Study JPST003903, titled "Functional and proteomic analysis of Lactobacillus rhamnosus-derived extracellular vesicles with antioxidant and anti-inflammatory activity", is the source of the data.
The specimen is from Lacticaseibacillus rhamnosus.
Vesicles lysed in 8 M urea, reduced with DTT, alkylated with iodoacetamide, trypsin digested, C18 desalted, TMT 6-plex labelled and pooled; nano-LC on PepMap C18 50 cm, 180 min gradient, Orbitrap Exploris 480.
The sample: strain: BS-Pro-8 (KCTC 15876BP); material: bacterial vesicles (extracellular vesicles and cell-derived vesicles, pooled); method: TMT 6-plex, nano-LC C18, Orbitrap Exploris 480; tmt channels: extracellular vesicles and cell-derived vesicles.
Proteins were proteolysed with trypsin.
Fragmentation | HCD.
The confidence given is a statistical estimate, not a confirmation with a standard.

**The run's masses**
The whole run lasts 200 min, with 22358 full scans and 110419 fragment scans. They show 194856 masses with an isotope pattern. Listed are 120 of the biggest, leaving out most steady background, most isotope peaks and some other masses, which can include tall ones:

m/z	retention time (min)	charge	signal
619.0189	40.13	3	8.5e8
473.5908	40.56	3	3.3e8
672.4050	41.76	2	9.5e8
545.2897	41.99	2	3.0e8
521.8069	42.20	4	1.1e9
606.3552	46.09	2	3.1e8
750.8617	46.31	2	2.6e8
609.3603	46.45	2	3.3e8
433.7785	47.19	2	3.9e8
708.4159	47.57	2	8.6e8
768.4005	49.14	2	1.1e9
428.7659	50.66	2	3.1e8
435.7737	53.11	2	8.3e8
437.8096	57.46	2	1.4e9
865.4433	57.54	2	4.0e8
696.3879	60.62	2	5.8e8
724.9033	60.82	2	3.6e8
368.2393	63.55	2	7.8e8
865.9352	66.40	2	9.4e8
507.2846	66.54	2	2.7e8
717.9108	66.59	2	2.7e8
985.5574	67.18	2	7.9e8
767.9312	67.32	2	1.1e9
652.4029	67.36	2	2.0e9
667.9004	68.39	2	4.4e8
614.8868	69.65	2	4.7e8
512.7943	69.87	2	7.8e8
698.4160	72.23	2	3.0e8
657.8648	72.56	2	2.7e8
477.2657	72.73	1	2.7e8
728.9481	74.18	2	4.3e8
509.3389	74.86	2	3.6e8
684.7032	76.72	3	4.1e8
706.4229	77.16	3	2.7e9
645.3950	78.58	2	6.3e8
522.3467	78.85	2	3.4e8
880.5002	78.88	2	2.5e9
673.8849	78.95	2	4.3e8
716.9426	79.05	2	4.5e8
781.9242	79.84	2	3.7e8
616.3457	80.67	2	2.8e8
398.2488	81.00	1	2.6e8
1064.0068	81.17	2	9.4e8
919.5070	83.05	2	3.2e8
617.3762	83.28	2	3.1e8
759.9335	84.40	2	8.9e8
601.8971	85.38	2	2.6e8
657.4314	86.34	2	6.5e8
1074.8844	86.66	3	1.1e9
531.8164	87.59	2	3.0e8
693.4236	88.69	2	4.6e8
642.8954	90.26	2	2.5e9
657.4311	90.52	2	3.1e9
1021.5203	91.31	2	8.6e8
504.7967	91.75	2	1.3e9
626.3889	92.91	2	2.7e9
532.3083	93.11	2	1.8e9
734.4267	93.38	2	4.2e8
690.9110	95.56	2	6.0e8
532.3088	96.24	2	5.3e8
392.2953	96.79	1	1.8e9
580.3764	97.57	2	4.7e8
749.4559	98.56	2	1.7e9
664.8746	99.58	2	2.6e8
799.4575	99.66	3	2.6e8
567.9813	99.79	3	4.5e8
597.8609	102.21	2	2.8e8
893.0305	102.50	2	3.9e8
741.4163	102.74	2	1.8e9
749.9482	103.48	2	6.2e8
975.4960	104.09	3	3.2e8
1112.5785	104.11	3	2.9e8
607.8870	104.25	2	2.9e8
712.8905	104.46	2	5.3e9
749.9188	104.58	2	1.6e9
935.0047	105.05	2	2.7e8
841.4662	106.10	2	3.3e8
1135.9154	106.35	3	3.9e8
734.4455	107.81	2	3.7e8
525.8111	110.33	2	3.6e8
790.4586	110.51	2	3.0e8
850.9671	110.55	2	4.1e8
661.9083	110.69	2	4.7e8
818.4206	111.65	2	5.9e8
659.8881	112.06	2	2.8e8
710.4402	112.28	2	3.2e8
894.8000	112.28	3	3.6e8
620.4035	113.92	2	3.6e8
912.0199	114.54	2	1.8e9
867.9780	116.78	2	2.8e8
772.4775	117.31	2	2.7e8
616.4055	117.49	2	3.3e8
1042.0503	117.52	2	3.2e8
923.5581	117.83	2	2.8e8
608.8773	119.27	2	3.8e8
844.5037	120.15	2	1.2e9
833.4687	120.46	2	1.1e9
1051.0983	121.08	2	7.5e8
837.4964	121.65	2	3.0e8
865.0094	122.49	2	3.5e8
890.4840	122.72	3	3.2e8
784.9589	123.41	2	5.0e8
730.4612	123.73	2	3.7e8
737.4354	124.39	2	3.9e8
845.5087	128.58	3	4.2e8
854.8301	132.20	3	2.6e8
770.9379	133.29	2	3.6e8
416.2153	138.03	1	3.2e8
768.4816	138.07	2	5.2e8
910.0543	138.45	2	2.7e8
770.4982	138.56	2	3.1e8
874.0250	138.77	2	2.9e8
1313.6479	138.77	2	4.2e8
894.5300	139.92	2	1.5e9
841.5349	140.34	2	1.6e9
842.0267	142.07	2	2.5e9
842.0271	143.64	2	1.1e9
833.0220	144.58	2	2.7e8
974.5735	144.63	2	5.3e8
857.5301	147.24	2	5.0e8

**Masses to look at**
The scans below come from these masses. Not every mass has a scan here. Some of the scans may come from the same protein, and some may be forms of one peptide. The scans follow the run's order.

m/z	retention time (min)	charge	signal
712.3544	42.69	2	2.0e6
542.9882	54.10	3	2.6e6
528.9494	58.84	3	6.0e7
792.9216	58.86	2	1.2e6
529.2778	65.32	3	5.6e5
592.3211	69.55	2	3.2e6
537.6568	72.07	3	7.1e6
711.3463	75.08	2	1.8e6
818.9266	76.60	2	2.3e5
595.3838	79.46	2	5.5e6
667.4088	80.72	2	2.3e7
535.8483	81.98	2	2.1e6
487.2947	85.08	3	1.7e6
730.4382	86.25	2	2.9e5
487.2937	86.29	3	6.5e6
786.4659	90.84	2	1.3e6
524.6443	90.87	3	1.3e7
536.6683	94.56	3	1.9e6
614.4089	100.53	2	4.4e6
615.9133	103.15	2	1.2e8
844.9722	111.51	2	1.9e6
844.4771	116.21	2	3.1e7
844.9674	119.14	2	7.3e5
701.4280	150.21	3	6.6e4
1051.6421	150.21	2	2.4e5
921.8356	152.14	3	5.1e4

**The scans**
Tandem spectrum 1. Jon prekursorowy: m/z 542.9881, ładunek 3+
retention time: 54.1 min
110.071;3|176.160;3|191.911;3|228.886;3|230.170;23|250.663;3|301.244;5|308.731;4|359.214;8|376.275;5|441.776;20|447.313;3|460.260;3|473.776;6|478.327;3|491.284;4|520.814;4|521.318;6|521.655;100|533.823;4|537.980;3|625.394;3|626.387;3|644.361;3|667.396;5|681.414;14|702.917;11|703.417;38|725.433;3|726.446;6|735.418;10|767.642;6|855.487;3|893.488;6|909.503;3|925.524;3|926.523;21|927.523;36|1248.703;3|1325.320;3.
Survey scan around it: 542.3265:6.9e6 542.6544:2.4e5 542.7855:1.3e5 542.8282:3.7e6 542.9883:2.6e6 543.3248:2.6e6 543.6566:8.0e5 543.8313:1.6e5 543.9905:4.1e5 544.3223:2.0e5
Sequences that fit: {"[+229.1629]-M[+15.9949]K[+229.1629]PDSFAK[+229.1629]": "very likely"}
Matched peaks:
* 230.17 = cleaved tag
* 376.28 = y1
* 447.31 = y2
* 473.78 = b4(2+)
* 521.66 = p-CH4SO(3+)
* 681.41 = y4
* 893.49 = y6

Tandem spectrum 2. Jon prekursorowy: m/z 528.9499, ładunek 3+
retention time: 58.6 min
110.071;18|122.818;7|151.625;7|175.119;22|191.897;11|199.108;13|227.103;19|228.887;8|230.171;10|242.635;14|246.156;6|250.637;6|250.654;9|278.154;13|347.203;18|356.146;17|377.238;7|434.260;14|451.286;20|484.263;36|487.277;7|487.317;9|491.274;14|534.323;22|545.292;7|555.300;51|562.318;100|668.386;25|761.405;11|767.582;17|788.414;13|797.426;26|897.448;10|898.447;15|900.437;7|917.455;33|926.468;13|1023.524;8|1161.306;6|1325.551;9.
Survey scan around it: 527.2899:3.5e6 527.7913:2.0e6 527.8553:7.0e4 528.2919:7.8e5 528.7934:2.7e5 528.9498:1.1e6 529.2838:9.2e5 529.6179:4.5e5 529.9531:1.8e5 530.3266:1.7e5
Sequences that fit: {"[+229.1629]-FGQPEEIAHTAR": "near certain"}
Matched peaks:
* 110.07 = imm H
* 175.12 = y1
* 199.11 = internal-PE-CO
* 227.10 = internal-PE
* 230.17 = cleaved tag
* 242.64 = y4(2+)
* 246.16 = y2
* 278.15 = y5(2+)
* 347.20 = y3
* 356.15 = internal-PEE
* 377.24 = b1
* 434.26 = b2
* 484.26 = y4
* 534.32 = a3
* 545.29 = b3-NH3
* 555.30 = y5
* 562.32 = b3
* 668.39 = y6
* 788.41 = b5
* 797.43 = y7
* 900.44 = b6-NH3
* 917.46 = b6
* 926.47 = y8
* 1023.52 = y9

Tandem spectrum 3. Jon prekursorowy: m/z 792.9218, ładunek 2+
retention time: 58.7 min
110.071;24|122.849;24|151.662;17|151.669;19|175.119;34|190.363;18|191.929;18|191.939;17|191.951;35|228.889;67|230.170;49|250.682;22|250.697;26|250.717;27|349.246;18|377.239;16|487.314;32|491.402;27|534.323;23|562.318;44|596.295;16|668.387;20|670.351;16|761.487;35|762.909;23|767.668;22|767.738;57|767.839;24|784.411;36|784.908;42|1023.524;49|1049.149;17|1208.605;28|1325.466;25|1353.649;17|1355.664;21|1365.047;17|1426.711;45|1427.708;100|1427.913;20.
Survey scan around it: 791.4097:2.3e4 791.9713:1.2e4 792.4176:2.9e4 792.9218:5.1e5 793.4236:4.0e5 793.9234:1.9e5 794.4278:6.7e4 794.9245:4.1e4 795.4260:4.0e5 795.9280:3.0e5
The same neutral mass as scan 2, in a different charge state and at about the same time. The peaks in common include scan 2's b1, b3, y1, y6 and y9.
Sequences that fit: {"[+229.1629]-FGQPEEIAHTAR": "very likely"}
Matched peaks:
* 110.07 = imm H
* 175.12 = y1
* 230.17 = cleaved tag
* 349.25 = a1
* 377.24 = b1
* 534.32 = a3
* 562.32 = b3
* 596.30 = y11-NH3(2+)
* 668.39 = y6
* 670.35 = b10(2+)
* 784.41 = p-NH3(2+)
* 784.91 = p-NH3(2+) M+1
* 1023.52 = y9
* 1208.61 = y11

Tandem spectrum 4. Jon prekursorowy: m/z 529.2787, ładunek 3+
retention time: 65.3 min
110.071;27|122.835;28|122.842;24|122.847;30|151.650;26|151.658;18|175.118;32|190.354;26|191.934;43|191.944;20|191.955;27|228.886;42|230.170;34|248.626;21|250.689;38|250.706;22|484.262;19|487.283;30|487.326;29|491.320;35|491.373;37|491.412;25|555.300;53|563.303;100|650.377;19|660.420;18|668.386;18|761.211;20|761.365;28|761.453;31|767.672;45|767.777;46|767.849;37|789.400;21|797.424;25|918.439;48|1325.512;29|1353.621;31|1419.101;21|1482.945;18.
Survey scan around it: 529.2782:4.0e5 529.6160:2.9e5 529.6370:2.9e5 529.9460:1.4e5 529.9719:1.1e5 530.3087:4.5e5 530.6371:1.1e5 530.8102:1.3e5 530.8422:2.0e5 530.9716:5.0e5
Compared with scan 3, this peptide measures about 0.99 Da heavier. The peaks in common include that scan's y1 and y6. Shifted by that mass: that scan's b3 to 563.30.
Sequences that fit: {"[+229.1629]-FGQ[+0.9840]PEEIAHTAR": "very likely"}
Matched peaks:
* 110.07 = imm H
* 175.12 = y1
* 230.17 = cleaved tag
* 484.26 = y4
* 555.30 = y5
* 563.30 = b3
* 650.38 = y6-H2O
* 668.39 = y6
* 789.40 = b5
* 797.42 = y7
* 918.44 = b6

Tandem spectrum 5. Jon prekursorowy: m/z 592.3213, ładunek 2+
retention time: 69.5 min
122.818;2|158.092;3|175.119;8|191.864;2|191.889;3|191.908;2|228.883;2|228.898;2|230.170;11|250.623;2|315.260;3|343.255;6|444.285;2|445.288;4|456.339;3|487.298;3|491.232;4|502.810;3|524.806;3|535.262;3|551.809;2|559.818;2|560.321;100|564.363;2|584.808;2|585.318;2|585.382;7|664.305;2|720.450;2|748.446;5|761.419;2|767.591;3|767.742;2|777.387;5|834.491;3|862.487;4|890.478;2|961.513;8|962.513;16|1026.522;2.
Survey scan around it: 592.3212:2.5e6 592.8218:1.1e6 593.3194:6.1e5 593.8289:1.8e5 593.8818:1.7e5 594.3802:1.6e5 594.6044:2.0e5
Sequences that fit: {"[+229.1629]-ILEYNM[+15.9949]R": "near certain"}
Matched peaks:
* 158.09 = y1-NH3
* 175.12 = y1
* 230.17 = cleaved tag
* 315.26 = a1
* 343.26 = b1
* 456.34 = b2
* 535.26 = y4-CH4SO
* 560.32 = p-CH4SO(2+)
* 585.38 = b3
* 664.31 = y5-CH4SO
* 720.45 = a4
* 748.45 = b4
* 777.39 = y6-CH4SO
* 834.49 = a5
* 862.49 = b5

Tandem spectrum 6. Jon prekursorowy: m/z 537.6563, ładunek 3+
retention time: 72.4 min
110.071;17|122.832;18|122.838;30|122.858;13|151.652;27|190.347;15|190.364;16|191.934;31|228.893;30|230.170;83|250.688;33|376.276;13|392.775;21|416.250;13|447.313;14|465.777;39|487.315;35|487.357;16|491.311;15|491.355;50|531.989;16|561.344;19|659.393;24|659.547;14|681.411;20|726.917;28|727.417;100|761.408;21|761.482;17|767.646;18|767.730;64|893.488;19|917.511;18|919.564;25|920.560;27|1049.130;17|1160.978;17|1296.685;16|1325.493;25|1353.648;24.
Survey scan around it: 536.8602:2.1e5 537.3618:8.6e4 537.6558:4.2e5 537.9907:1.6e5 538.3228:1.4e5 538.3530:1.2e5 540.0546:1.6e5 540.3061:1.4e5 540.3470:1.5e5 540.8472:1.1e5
Against scan 1, this peptide measures about 16.00 Da lighter. The peaks in common include that scan's y1, y2, y4 and y6. Shifted by that mass, divided by the ion's charge: that scan's b4(2+) to 465.78.
Sequences that fit: {"[+229.1629]-MK[+229.1629]PDSFAK[+229.1629]": "very likely"}
Matched peaks:
* 230.17 = cleaved tag
* 376.28 = y1
* 447.31 = y2
* 465.78 = b4(2+)
* 681.41 = y4
* 893.49 = y6

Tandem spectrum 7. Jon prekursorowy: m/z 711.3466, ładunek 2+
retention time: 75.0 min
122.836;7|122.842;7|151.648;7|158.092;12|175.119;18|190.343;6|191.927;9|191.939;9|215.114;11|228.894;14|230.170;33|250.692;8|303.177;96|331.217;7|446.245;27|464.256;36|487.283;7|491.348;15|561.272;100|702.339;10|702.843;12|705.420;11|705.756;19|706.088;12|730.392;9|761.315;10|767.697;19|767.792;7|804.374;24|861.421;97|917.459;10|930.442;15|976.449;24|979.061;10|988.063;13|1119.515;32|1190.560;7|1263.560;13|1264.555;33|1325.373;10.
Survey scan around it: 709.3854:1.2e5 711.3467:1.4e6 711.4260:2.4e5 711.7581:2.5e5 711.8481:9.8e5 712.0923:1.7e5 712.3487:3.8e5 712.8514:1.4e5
Sequences that fit: {"[+229.1629]-TDN[+0.9840]GWISDAGR": "near certain"}
Matched peaks:
* 158.09 = y1-NH3
* 175.12 = y1
* 215.11 = y2-NH3
* 230.17 = cleaved tag
* 303.18 = y3
* 331.22 = b1
* 446.25 = b2
* 561.27 = b3
* 702.34 = p-H2O(2+)
* 702.84 = p-H2O(2+) M+1
* 804.37 = b5
* 861.42 = y8
* 917.46 = b6
* 976.45 = y9
* 1119.52 = b8
* 1190.56 = b9

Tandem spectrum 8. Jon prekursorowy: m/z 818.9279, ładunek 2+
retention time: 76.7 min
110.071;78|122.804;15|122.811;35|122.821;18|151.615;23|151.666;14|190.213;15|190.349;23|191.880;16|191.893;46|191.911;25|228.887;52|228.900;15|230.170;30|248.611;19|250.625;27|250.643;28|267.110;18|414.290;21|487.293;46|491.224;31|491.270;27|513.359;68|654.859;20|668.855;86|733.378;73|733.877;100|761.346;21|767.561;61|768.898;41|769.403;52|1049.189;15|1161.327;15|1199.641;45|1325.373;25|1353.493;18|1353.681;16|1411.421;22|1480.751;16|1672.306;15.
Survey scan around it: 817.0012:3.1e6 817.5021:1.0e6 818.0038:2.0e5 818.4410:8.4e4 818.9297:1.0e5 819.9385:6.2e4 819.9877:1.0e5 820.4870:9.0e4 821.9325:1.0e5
Sequences that fit: unassigned

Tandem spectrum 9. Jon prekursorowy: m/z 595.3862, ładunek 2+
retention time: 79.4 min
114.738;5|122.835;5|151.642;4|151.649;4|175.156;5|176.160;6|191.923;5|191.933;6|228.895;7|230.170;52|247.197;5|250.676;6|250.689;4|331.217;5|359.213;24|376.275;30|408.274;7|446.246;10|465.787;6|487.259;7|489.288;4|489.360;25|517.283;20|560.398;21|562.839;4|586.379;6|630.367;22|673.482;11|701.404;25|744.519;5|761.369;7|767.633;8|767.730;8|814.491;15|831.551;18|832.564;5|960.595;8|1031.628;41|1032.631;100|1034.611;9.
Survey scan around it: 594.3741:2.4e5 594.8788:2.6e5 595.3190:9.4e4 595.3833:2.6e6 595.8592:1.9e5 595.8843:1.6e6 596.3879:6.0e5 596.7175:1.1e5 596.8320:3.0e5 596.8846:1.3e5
Sequences that fit: {"[+229.1629]-ESALALK[+229.1629]": "very likely"}
Matched peaks:
* 230.17 = cleaved tag
* 331.22 = a1
* 359.21 = b1
* 376.28 = y1
* 446.25 = b2
* 489.29 = a3
* 489.36 = y2
* 517.28 = b3
* 560.40 = y3
* 586.38 = p-H2O(2+)
* 630.37 = b4
* 673.48 = y4
* 701.40 = b5
* 744.52 = y5
* 814.49 = b6
* 831.55 = y6

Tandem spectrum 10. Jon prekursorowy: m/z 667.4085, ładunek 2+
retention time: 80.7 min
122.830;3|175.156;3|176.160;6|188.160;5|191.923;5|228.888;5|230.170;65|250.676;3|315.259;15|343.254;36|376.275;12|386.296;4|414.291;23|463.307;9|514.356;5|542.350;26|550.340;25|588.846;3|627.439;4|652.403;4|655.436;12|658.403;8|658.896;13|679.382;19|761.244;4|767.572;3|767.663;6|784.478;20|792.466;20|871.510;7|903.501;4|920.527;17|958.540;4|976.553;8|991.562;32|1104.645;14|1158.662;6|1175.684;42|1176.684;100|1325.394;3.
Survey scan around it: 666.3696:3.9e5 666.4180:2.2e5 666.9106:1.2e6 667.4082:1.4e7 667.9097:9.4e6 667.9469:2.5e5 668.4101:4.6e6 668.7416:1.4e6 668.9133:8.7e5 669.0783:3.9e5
Sequences that fit: {"[+229.1629]-LAQLESSK[+229.1629]": "near certain"}
Matched peaks:
* 230.17 = cleaved tag
* 315.26 = a1
* 343.25 = b1
* 376.28 = y1
* 386.30 = a2
* 414.29 = b2
* 463.31 = y2
* 514.36 = a3
* 542.35 = b3
* 550.34 = y3
* 627.44 = a4
* 655.44 = b4
* 658.40 = p-H2O(2+)
* 658.90 = p-NH3(2+)
* 679.38 = y4
* 784.48 = b5
* 792.47 = y5
* 871.51 = b6
* 903.50 = y6-NH3
* 920.53 = y6
* 958.54 = b7
* 991.56 = y7

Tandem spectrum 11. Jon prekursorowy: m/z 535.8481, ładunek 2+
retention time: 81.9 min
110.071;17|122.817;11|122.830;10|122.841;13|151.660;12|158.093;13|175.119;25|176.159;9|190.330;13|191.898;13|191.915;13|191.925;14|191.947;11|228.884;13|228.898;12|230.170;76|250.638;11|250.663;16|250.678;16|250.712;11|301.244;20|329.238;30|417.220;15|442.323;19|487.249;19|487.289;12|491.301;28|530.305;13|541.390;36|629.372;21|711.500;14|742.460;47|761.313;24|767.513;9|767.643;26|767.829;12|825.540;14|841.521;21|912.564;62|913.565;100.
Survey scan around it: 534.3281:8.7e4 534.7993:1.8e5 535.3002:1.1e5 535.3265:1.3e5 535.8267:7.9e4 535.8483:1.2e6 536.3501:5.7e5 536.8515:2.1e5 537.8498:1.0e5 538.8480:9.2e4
Sequences that fit: {"[+229.1629]-VLVIGGGAR": "near certain"}
Matched peaks:
* 158.09 = y1-NH3
* 175.12 = y1
* 230.17 = cleaved tag
* 301.24 = a1
* 329.24 = b1
* 417.22 = y5
* 442.32 = b2
* 530.31 = y6
* 541.39 = b3
* 629.37 = y7
* 711.50 = b5
* 742.46 = y8
* 825.54 = b7

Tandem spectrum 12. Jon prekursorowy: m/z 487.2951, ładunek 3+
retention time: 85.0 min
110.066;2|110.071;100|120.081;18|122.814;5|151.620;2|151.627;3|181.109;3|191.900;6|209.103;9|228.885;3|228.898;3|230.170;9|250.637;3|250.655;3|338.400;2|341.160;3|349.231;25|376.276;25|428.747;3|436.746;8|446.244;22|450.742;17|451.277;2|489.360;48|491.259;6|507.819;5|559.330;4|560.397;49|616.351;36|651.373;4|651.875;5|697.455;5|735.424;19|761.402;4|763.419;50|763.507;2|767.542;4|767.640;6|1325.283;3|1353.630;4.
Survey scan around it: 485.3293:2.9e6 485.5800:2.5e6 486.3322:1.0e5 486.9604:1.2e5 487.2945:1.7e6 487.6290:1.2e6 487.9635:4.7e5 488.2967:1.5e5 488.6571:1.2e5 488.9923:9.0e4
Sequences that fit: {"[+229.1629]-TDIGFHALK[+229.1629]": "near certain"}
Matched peaks:
* 110.07 = imm H
* 120.08 = imm F
* 181.11 = internal-HA-CO
* 209.10 = internal-HA
* 230.17 = cleaved tag
* 349.23 = y4(2+)
* 376.28 = y1
* 446.24 = b2
* 450.74 = b6(2+)
* 451.28 = y6(2+)
* 489.36 = y2
* 507.82 = y7(2+)
* 559.33 = b3
* 560.40 = y3
* 616.35 = b4
* 697.46 = y4
* 735.42 = a5
* 763.42 = b5

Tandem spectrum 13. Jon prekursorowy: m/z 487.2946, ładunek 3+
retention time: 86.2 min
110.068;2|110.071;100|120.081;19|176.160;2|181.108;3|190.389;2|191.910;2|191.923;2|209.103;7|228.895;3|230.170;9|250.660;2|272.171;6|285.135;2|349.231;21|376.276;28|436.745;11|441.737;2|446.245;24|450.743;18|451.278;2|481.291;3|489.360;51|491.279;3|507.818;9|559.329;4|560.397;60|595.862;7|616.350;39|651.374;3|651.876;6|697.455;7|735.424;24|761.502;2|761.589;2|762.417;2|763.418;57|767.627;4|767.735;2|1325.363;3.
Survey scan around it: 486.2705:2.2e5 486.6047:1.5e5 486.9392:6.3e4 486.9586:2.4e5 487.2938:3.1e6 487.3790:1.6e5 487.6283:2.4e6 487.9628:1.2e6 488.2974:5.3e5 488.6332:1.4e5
Same precursor as scan 12. Recurring here: scan 12's b6(2+), y1, y2, y3, y4, y4(2+), y6(2+) and y7(2+).
Sequences that fit: {"[+229.1629]-TDIGFHALK[+229.1629]": "near certain"}
Matched peaks:
* 110.07 = imm H
* 120.08 = imm F
* 181.11 = internal-HA-CO
* 209.10 = internal-HA
* 230.17 = cleaved tag
* 285.14 = internal-FH
* 349.23 = y4(2+)
* 376.28 = y1
* 441.74 = b6-H2O(2+)
* 446.25 = b2
* 450.74 = b6(2+)
* 451.28 = y6(2+)
* 481.29 = p-H2O(3+)
* 489.36 = y2
* 507.82 = y7(2+)
* 559.33 = b3
* 560.40 = y3
* 616.35 = b4
* 697.46 = y4
* 735.42 = a5
* 763.42 = b5

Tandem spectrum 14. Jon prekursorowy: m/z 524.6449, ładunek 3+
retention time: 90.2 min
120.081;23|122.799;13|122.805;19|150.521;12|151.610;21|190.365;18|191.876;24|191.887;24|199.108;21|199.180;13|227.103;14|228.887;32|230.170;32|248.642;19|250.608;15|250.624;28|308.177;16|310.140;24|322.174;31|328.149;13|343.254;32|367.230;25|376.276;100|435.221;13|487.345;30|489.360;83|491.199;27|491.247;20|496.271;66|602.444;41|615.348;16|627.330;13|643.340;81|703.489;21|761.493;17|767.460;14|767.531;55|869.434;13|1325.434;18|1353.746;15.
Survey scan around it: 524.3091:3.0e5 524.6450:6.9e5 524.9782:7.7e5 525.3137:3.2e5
Sequences that fit: {"[+229.1629]-HEFPETLIK[+229.1629]": "near certain"}
Matched peaks:
* 120.08 = imm F
* 199.11 = internal-PE-CO
* 227.10 = internal-PE
* 230.17 = cleaved tag
* 248.64 = b2(2+)
* 310.14 = internal-PET-H2O
* 322.17 = b3(2+)
* 328.15 = internal-PET
* 367.23 = b1
* 376.28 = y1
* 435.22 = b5(2+)
* 489.36 = y2
* 496.27 = b2
* 602.44 = y3
* 615.35 = a3
* 643.34 = b3
* 703.49 = y4
* 869.43 = b5

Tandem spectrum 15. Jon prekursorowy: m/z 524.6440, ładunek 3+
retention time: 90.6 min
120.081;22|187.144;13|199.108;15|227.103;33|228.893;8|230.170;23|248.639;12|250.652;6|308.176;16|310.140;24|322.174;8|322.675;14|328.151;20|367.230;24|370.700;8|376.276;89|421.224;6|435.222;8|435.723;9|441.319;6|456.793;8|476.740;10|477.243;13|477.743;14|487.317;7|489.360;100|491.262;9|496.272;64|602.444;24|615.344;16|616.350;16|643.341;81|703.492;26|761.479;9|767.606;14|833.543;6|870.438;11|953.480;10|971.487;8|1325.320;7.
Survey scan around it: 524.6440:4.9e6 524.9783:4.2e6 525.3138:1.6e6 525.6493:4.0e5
Same precursor as scan 14 and at about the same time. Recurring here: that scan's b2(2+), b3, b3(2+), b5(2+), y1, y2, y3 and y4.
Sequences that fit: {"[+229.1629]-HEFPETLIK[+229.1629]": "near certain"}
Matched peaks:
* 120.08 = imm F
* 199.11 = internal-PE-CO
* 227.10 = internal-PE
* 230.17 = cleaved tag
* 248.64 = b2(2+)
* 310.14 = internal-PET-H2O
* 322.17 = b3(2+)
* 328.15 = internal-PET
* 367.23 = b1
* 370.70 = b4(2+)
* 376.28 = y1
* 435.22 = b5(2+)
* 476.74 = b6-H2O(2+)
* 489.36 = y2
* 496.27 = b2
* 602.44 = y3
* 615.34 = a3
* 643.34 = b3
* 703.49 = y4

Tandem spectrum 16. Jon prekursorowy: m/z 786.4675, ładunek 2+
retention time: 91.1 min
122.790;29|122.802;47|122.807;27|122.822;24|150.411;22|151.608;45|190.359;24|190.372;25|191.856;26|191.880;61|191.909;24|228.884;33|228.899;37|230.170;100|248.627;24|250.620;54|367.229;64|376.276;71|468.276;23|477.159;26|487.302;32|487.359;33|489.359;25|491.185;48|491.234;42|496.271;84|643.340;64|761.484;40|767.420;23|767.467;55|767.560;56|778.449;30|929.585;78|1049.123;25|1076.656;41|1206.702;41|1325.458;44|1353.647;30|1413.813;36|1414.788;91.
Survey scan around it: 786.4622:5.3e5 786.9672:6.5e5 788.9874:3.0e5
The same neutral mass as scan 14, at another charge. Recurring here: scan 14's b1, b2, b3, y1 and y2.
Sequences that fit: {"[+229.1629]-HEFPETLIK[+229.1629]": "near certain"}
Matched peaks:
* 230.17 = cleaved tag
* 367.23 = b1
* 376.28 = y1
* 468.28 = a2
* 489.36 = y2
* 496.27 = b2
* 643.34 = b3
* 929.59 = y6
* 1076.66 = y7

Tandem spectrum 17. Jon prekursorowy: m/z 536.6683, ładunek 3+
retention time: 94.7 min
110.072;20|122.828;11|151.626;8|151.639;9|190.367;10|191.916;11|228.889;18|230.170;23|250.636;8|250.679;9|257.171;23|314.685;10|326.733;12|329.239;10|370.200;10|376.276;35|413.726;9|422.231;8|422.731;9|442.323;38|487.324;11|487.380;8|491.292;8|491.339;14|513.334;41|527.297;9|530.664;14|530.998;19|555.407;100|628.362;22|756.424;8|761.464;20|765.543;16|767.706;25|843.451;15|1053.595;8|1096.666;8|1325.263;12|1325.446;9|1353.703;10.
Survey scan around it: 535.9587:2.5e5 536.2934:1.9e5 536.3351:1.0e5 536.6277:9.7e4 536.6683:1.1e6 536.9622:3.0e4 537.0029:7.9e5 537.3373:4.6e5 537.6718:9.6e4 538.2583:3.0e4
Sequences that fit: {"[+229.1629]-VILPLSQDHK[+229.1629]": "near certain"}
Matched peaks:
* 110.07 = imm H
* 230.17 = cleaved tag
* 257.17 = y2(2+)
* 314.69 = y3(2+)
* 329.24 = b1
* 370.20 = y4-NH3(2+)
* 376.28 = y1
* 422.23 = y5(2+)
* 442.32 = b2
* 513.33 = y2
* 527.30 = y7(2+)
* 530.66 = p-H2O(3+)
* 531.00 = p-H2O(3+) M+1
* 555.41 = b3
* 628.36 = y3
* 756.42 = y4
* 765.54 = b5
* 843.45 = y5
* 1053.60 = y7

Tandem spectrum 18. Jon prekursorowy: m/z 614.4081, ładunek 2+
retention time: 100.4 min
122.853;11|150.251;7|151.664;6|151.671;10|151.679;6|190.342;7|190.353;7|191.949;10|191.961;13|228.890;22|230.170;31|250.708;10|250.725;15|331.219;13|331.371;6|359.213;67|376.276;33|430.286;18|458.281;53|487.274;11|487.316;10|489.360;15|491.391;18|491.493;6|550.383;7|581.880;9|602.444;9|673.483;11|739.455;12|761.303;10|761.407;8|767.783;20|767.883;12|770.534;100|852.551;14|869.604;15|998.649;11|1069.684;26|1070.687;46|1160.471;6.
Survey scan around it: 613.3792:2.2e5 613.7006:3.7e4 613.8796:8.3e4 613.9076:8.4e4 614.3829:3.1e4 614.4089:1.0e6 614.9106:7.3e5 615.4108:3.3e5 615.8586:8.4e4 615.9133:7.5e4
Sequences that fit: {"[+229.1629]-EVPALIK[+229.1629]": "very likely"}
Matched peaks:
* 230.17 = cleaved tag
* 331.22 = a1
* 359.21 = b1
* 376.28 = y1
* 430.29 = a2
* 458.28 = b2
* 489.36 = y2
* 602.44 = y3
* 673.48 = y4
* 739.46 = b5
* 770.53 = y5
* 869.60 = y6

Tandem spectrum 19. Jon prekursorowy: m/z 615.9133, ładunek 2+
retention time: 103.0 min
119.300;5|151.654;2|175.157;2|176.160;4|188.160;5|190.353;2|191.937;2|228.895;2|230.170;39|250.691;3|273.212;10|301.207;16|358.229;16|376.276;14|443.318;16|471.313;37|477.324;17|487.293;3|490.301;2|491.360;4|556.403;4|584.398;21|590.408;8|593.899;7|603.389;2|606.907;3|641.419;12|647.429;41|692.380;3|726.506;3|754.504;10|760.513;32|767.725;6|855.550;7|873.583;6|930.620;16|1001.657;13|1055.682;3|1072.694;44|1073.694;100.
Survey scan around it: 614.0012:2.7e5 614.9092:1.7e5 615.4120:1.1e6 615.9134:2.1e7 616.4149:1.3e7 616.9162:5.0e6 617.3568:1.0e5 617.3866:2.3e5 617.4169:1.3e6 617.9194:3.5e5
Sequences that fit: {"[+229.1629]-AGIIGLTK[+229.1629]": "near certain"}
Matched peaks:
* 230.17 = cleaved tag
* 273.21 = a1
* 301.21 = b1
* 358.23 = b2
* 376.28 = y1
* 443.32 = a3
* 471.31 = b3
* 477.32 = y2
* 556.40 = a4
* 584.40 = b4
* 590.41 = y3
* 606.91 = p-H2O(2+)
* 641.42 = b5
* 647.43 = y4
* 726.51 = a6
* 754.50 = b6
* 760.51 = y5
* 855.55 = b7
* 930.62 = y7

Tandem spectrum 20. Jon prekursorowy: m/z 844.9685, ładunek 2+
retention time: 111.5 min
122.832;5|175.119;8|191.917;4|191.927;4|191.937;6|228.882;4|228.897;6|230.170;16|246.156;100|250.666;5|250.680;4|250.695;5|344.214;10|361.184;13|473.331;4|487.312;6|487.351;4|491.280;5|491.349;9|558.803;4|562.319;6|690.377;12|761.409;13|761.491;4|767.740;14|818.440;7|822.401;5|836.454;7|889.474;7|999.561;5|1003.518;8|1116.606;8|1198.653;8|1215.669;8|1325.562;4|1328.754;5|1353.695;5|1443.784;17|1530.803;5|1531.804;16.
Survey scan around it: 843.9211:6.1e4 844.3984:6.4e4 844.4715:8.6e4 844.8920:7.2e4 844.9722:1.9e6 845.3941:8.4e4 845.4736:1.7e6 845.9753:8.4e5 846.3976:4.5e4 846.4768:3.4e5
Sequences that fit: {"[+229.1629]-NFAQAGANLVLN[+0.9840]AR": "near certain"}
Matched peaks:
* 175.12 = y1
* 230.17 = cleaved tag
* 246.16 = y2
* 344.21 = b1
* 361.18 = y3
* 491.28 = b2
* 562.32 = b3
* 690.38 = b4
* 761.41 = b5
* 818.44 = b6
* 836.45 = p-NH3(2+)
* 889.47 = b7
* 999.56 = y10
* 1003.52 = b8
* 1116.61 = b9
* 1198.65 = y12
* 1215.67 = b10
* 1328.75 = b11
* 1443.78 = b12

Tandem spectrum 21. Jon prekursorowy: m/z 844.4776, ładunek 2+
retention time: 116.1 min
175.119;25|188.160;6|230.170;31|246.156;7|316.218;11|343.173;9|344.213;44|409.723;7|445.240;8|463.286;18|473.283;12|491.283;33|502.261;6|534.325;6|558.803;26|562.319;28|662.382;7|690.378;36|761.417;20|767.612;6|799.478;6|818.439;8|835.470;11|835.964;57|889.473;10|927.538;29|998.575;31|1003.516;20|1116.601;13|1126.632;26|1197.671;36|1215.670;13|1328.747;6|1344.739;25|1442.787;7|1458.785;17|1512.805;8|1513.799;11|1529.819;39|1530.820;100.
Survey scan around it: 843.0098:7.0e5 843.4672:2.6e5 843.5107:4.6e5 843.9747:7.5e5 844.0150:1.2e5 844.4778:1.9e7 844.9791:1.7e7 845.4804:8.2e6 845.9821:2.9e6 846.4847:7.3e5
Relative to scan 20, this peptide measures about 0.98 Da lighter. Recurring here: scan 20's b6, b7, b8, b9, b10, b11, y1 and y2. Moved by the same mass: that scan's b12 to 1442.79, y10 to 998.58, y12 to 1197.67.
Sequences that fit: {"[+229.1629]-NFAQAGANLVLNAR": "near certain"}
Matched peaks:
* 175.12 = y1
* 230.17 = cleaved tag
* 246.16 = y2
* 316.22 = a1
* 343.17 = y3-NH3
* 344.21 = b1
* 463.29 = a2
* 473.28 = y4
* 491.28 = b2
* 534.33 = a3
* 562.32 = b3
* 662.38 = a4
* 690.38 = b4
* 761.42 = b5
* 799.48 = y7
* 818.44 = b6
* 835.47 = p-H2O(2+)
* 835.96 = p-NH3(2+)
* 889.47 = b7
* 927.54 = y9
* 998.58 = y10
* 1003.52 = b8
* 1116.60 = b9
* 1126.63 = y11
* 1197.67 = y12
* 1215.67 = b10
* 1328.75 = b11
* 1344.74 = y13
* 1442.79 = b12

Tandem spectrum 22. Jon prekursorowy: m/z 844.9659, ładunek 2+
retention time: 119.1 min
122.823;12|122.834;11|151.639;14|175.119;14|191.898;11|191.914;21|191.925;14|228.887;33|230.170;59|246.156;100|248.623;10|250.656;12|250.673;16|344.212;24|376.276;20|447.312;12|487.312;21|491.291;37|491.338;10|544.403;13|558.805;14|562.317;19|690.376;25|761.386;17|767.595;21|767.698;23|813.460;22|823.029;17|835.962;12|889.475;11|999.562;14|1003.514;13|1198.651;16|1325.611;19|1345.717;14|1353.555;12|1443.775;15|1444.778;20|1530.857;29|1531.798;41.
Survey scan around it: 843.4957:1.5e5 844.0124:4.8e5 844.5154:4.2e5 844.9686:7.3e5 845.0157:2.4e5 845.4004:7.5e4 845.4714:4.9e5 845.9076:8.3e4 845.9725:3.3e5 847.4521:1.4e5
The same precursor as scan 20, but 8 min later. Shared peaks include that scan's b4, b7, b8, b12, y1, y2, y10 and y12.
Sequences that fit: {"[+229.1629]-NFAQAGANLVLN[+0.9840]AR": "near certain"}
Matched peaks:
* 175.12 = y1
* 230.17 = cleaved tag
* 246.16 = y2
* 344.21 = b1
* 562.32 = b3
* 690.38 = b4
* 835.96 = p-H2O(2+)
* 889.48 = b7
* 999.56 = y10
* 1003.51 = b8
* 1198.65 = y12
* 1345.72 = y13
* 1443.78 = b12
* 1444.78 = b12 M+1

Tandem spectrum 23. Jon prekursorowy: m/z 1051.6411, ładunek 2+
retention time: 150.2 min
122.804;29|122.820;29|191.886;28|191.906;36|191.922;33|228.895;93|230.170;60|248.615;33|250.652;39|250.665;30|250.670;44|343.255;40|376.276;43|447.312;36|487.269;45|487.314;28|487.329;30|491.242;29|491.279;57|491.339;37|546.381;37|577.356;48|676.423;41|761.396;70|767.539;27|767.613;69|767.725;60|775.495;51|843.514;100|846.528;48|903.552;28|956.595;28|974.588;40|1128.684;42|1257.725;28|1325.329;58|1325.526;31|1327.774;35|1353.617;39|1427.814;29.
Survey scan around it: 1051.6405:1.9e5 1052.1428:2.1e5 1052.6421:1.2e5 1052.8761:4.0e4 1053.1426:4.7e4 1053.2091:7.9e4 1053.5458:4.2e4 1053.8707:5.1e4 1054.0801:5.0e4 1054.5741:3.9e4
Sequences that fit: {"[+229.1629]-IFSVVAGAATLPEAVAK[+229.1629]": "near certain"}
Matched peaks:
* 230.17 = cleaved tag
* 343.26 = b1
* 376.28 = y1
* 447.31 = y2
* 546.38 = y3
* 577.36 = b3
* 676.42 = b4
* 775.50 = b5
* 843.51 = y6
* 846.53 = b6
* 903.55 = b7
* 956.60 = y7
* 974.59 = b8
* 1128.68 = y9
* 1327.77 = y12

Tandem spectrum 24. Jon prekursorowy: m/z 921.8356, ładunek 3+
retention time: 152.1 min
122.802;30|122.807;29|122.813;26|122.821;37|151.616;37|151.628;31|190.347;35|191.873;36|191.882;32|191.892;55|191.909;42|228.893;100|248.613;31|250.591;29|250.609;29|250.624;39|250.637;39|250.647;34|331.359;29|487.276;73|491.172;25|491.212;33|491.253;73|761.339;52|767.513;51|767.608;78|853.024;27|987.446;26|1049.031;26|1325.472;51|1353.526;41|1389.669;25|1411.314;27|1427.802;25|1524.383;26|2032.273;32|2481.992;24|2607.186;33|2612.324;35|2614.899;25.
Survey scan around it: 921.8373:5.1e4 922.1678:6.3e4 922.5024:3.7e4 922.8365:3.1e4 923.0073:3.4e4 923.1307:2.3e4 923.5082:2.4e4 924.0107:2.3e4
Sequences that fit: not identified

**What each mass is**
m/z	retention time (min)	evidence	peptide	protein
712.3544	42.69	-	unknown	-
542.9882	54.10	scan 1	[+229.1629]-M[+15.9949]K[+229.1629]PDSFAK[+229.1629]	3-oxoacyl-ACP reductase FabG (A0AB74IB51)
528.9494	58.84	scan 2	[+229.1629]-FGQPEEIAHTAR	3-oxoacyl-ACP reductase FabG (A0AB74IB51)
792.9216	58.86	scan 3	[+229.1629]-FGQPEEIAHTAR	3-oxoacyl-ACP reductase FabG (A0AB74IB51)
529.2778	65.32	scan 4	[+229.1629]-FGQ[+0.9840]PEEIAHTAR	3-oxoacyl-ACP reductase FabG (A0AB74IB51)
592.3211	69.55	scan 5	[+229.1629]-ILEYNM[+15.9949]R	purD
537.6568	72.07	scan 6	[+229.1629]-MK[+229.1629]PDSFAK[+229.1629]	3-oxoacyl-ACP reductase FabG (A0AB74IB51)
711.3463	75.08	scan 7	[+229.1629]-TDN[+0.9840]GWISDAGR	purD
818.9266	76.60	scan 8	unknown	-
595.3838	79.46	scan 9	[+229.1629]-ESALALK[+229.1629]	purD
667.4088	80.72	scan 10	[+229.1629]-LAQLESSK[+229.1629]	purD
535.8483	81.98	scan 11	[+229.1629]-VLVIGGGAR	purD
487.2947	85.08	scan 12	[+229.1629]-TDIGFHALK[+229.1629]	purD
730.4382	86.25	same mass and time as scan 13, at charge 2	[+229.1629]-TDIGFHALK[+229.1629]	purD
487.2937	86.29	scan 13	[+229.1629]-TDIGFHALK[+229.1629]	purD
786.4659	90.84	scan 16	[+229.1629]-HEFPETLIK[+229.1629]	3-oxoacyl-ACP reductase FabG (A0AB74IB51)
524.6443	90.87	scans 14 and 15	[+229.1629]-HEFPETLIK[+229.1629]	3-oxoacyl-ACP reductase FabG (A0AB74IB51)
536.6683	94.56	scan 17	[+229.1629]-VILPLSQDHK[+229.1629]	purD
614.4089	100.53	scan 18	[+229.1629]-EVPALIK[+229.1629]	purD
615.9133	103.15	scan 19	[+229.1629]-AGIIGLTK[+229.1629]	3-oxoacyl-ACP reductase FabG (A0AB74IB51)
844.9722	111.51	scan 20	[+229.1629]-NFAQAGANLVLN[+0.9840]AR	3-oxoacyl-ACP reductase FabG (A0AB74IB51)
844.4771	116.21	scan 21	[+229.1629]-NFAQAGANLVLNAR	3-oxoacyl-ACP reductase FabG (A0AB74IB51)
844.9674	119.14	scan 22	[+229.1629]-NFAQAGANLVLN[+0.9840]AR	3-oxoacyl-ACP reductase FabG (A0AB74IB51)
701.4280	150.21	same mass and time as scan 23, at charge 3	[+229.1629]-IFSVVAGAATLPEAVAK[+229.1629]	purD
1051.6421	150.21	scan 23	[+229.1629]-IFSVVAGAATLPEAVAK[+229.1629]	purD
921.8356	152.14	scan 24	unknown	-

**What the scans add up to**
- Scans 1, 2, 3, 4, 6, 14, 15, 16, 19, 20, 21 and 22: 5 peptides of 3-oxoacyl-ACP reductase FabG (E6L36_04190, A0AB74IB51). These scans cover residues 24-46, 100-107, 158-165 and 211-222 of its 242 residues.
- Scans 5, 7, 9, 10, 11, 12, 13, 17, 18 and 23: 9 peptides of Phosphoribosylamine--glycine ligase (purD, A0A508Z7A5). These scans cover residues 4-19, 52-58, 98-105, 203-212, 278-284, 362-389 and 405-413 of its 413 residues.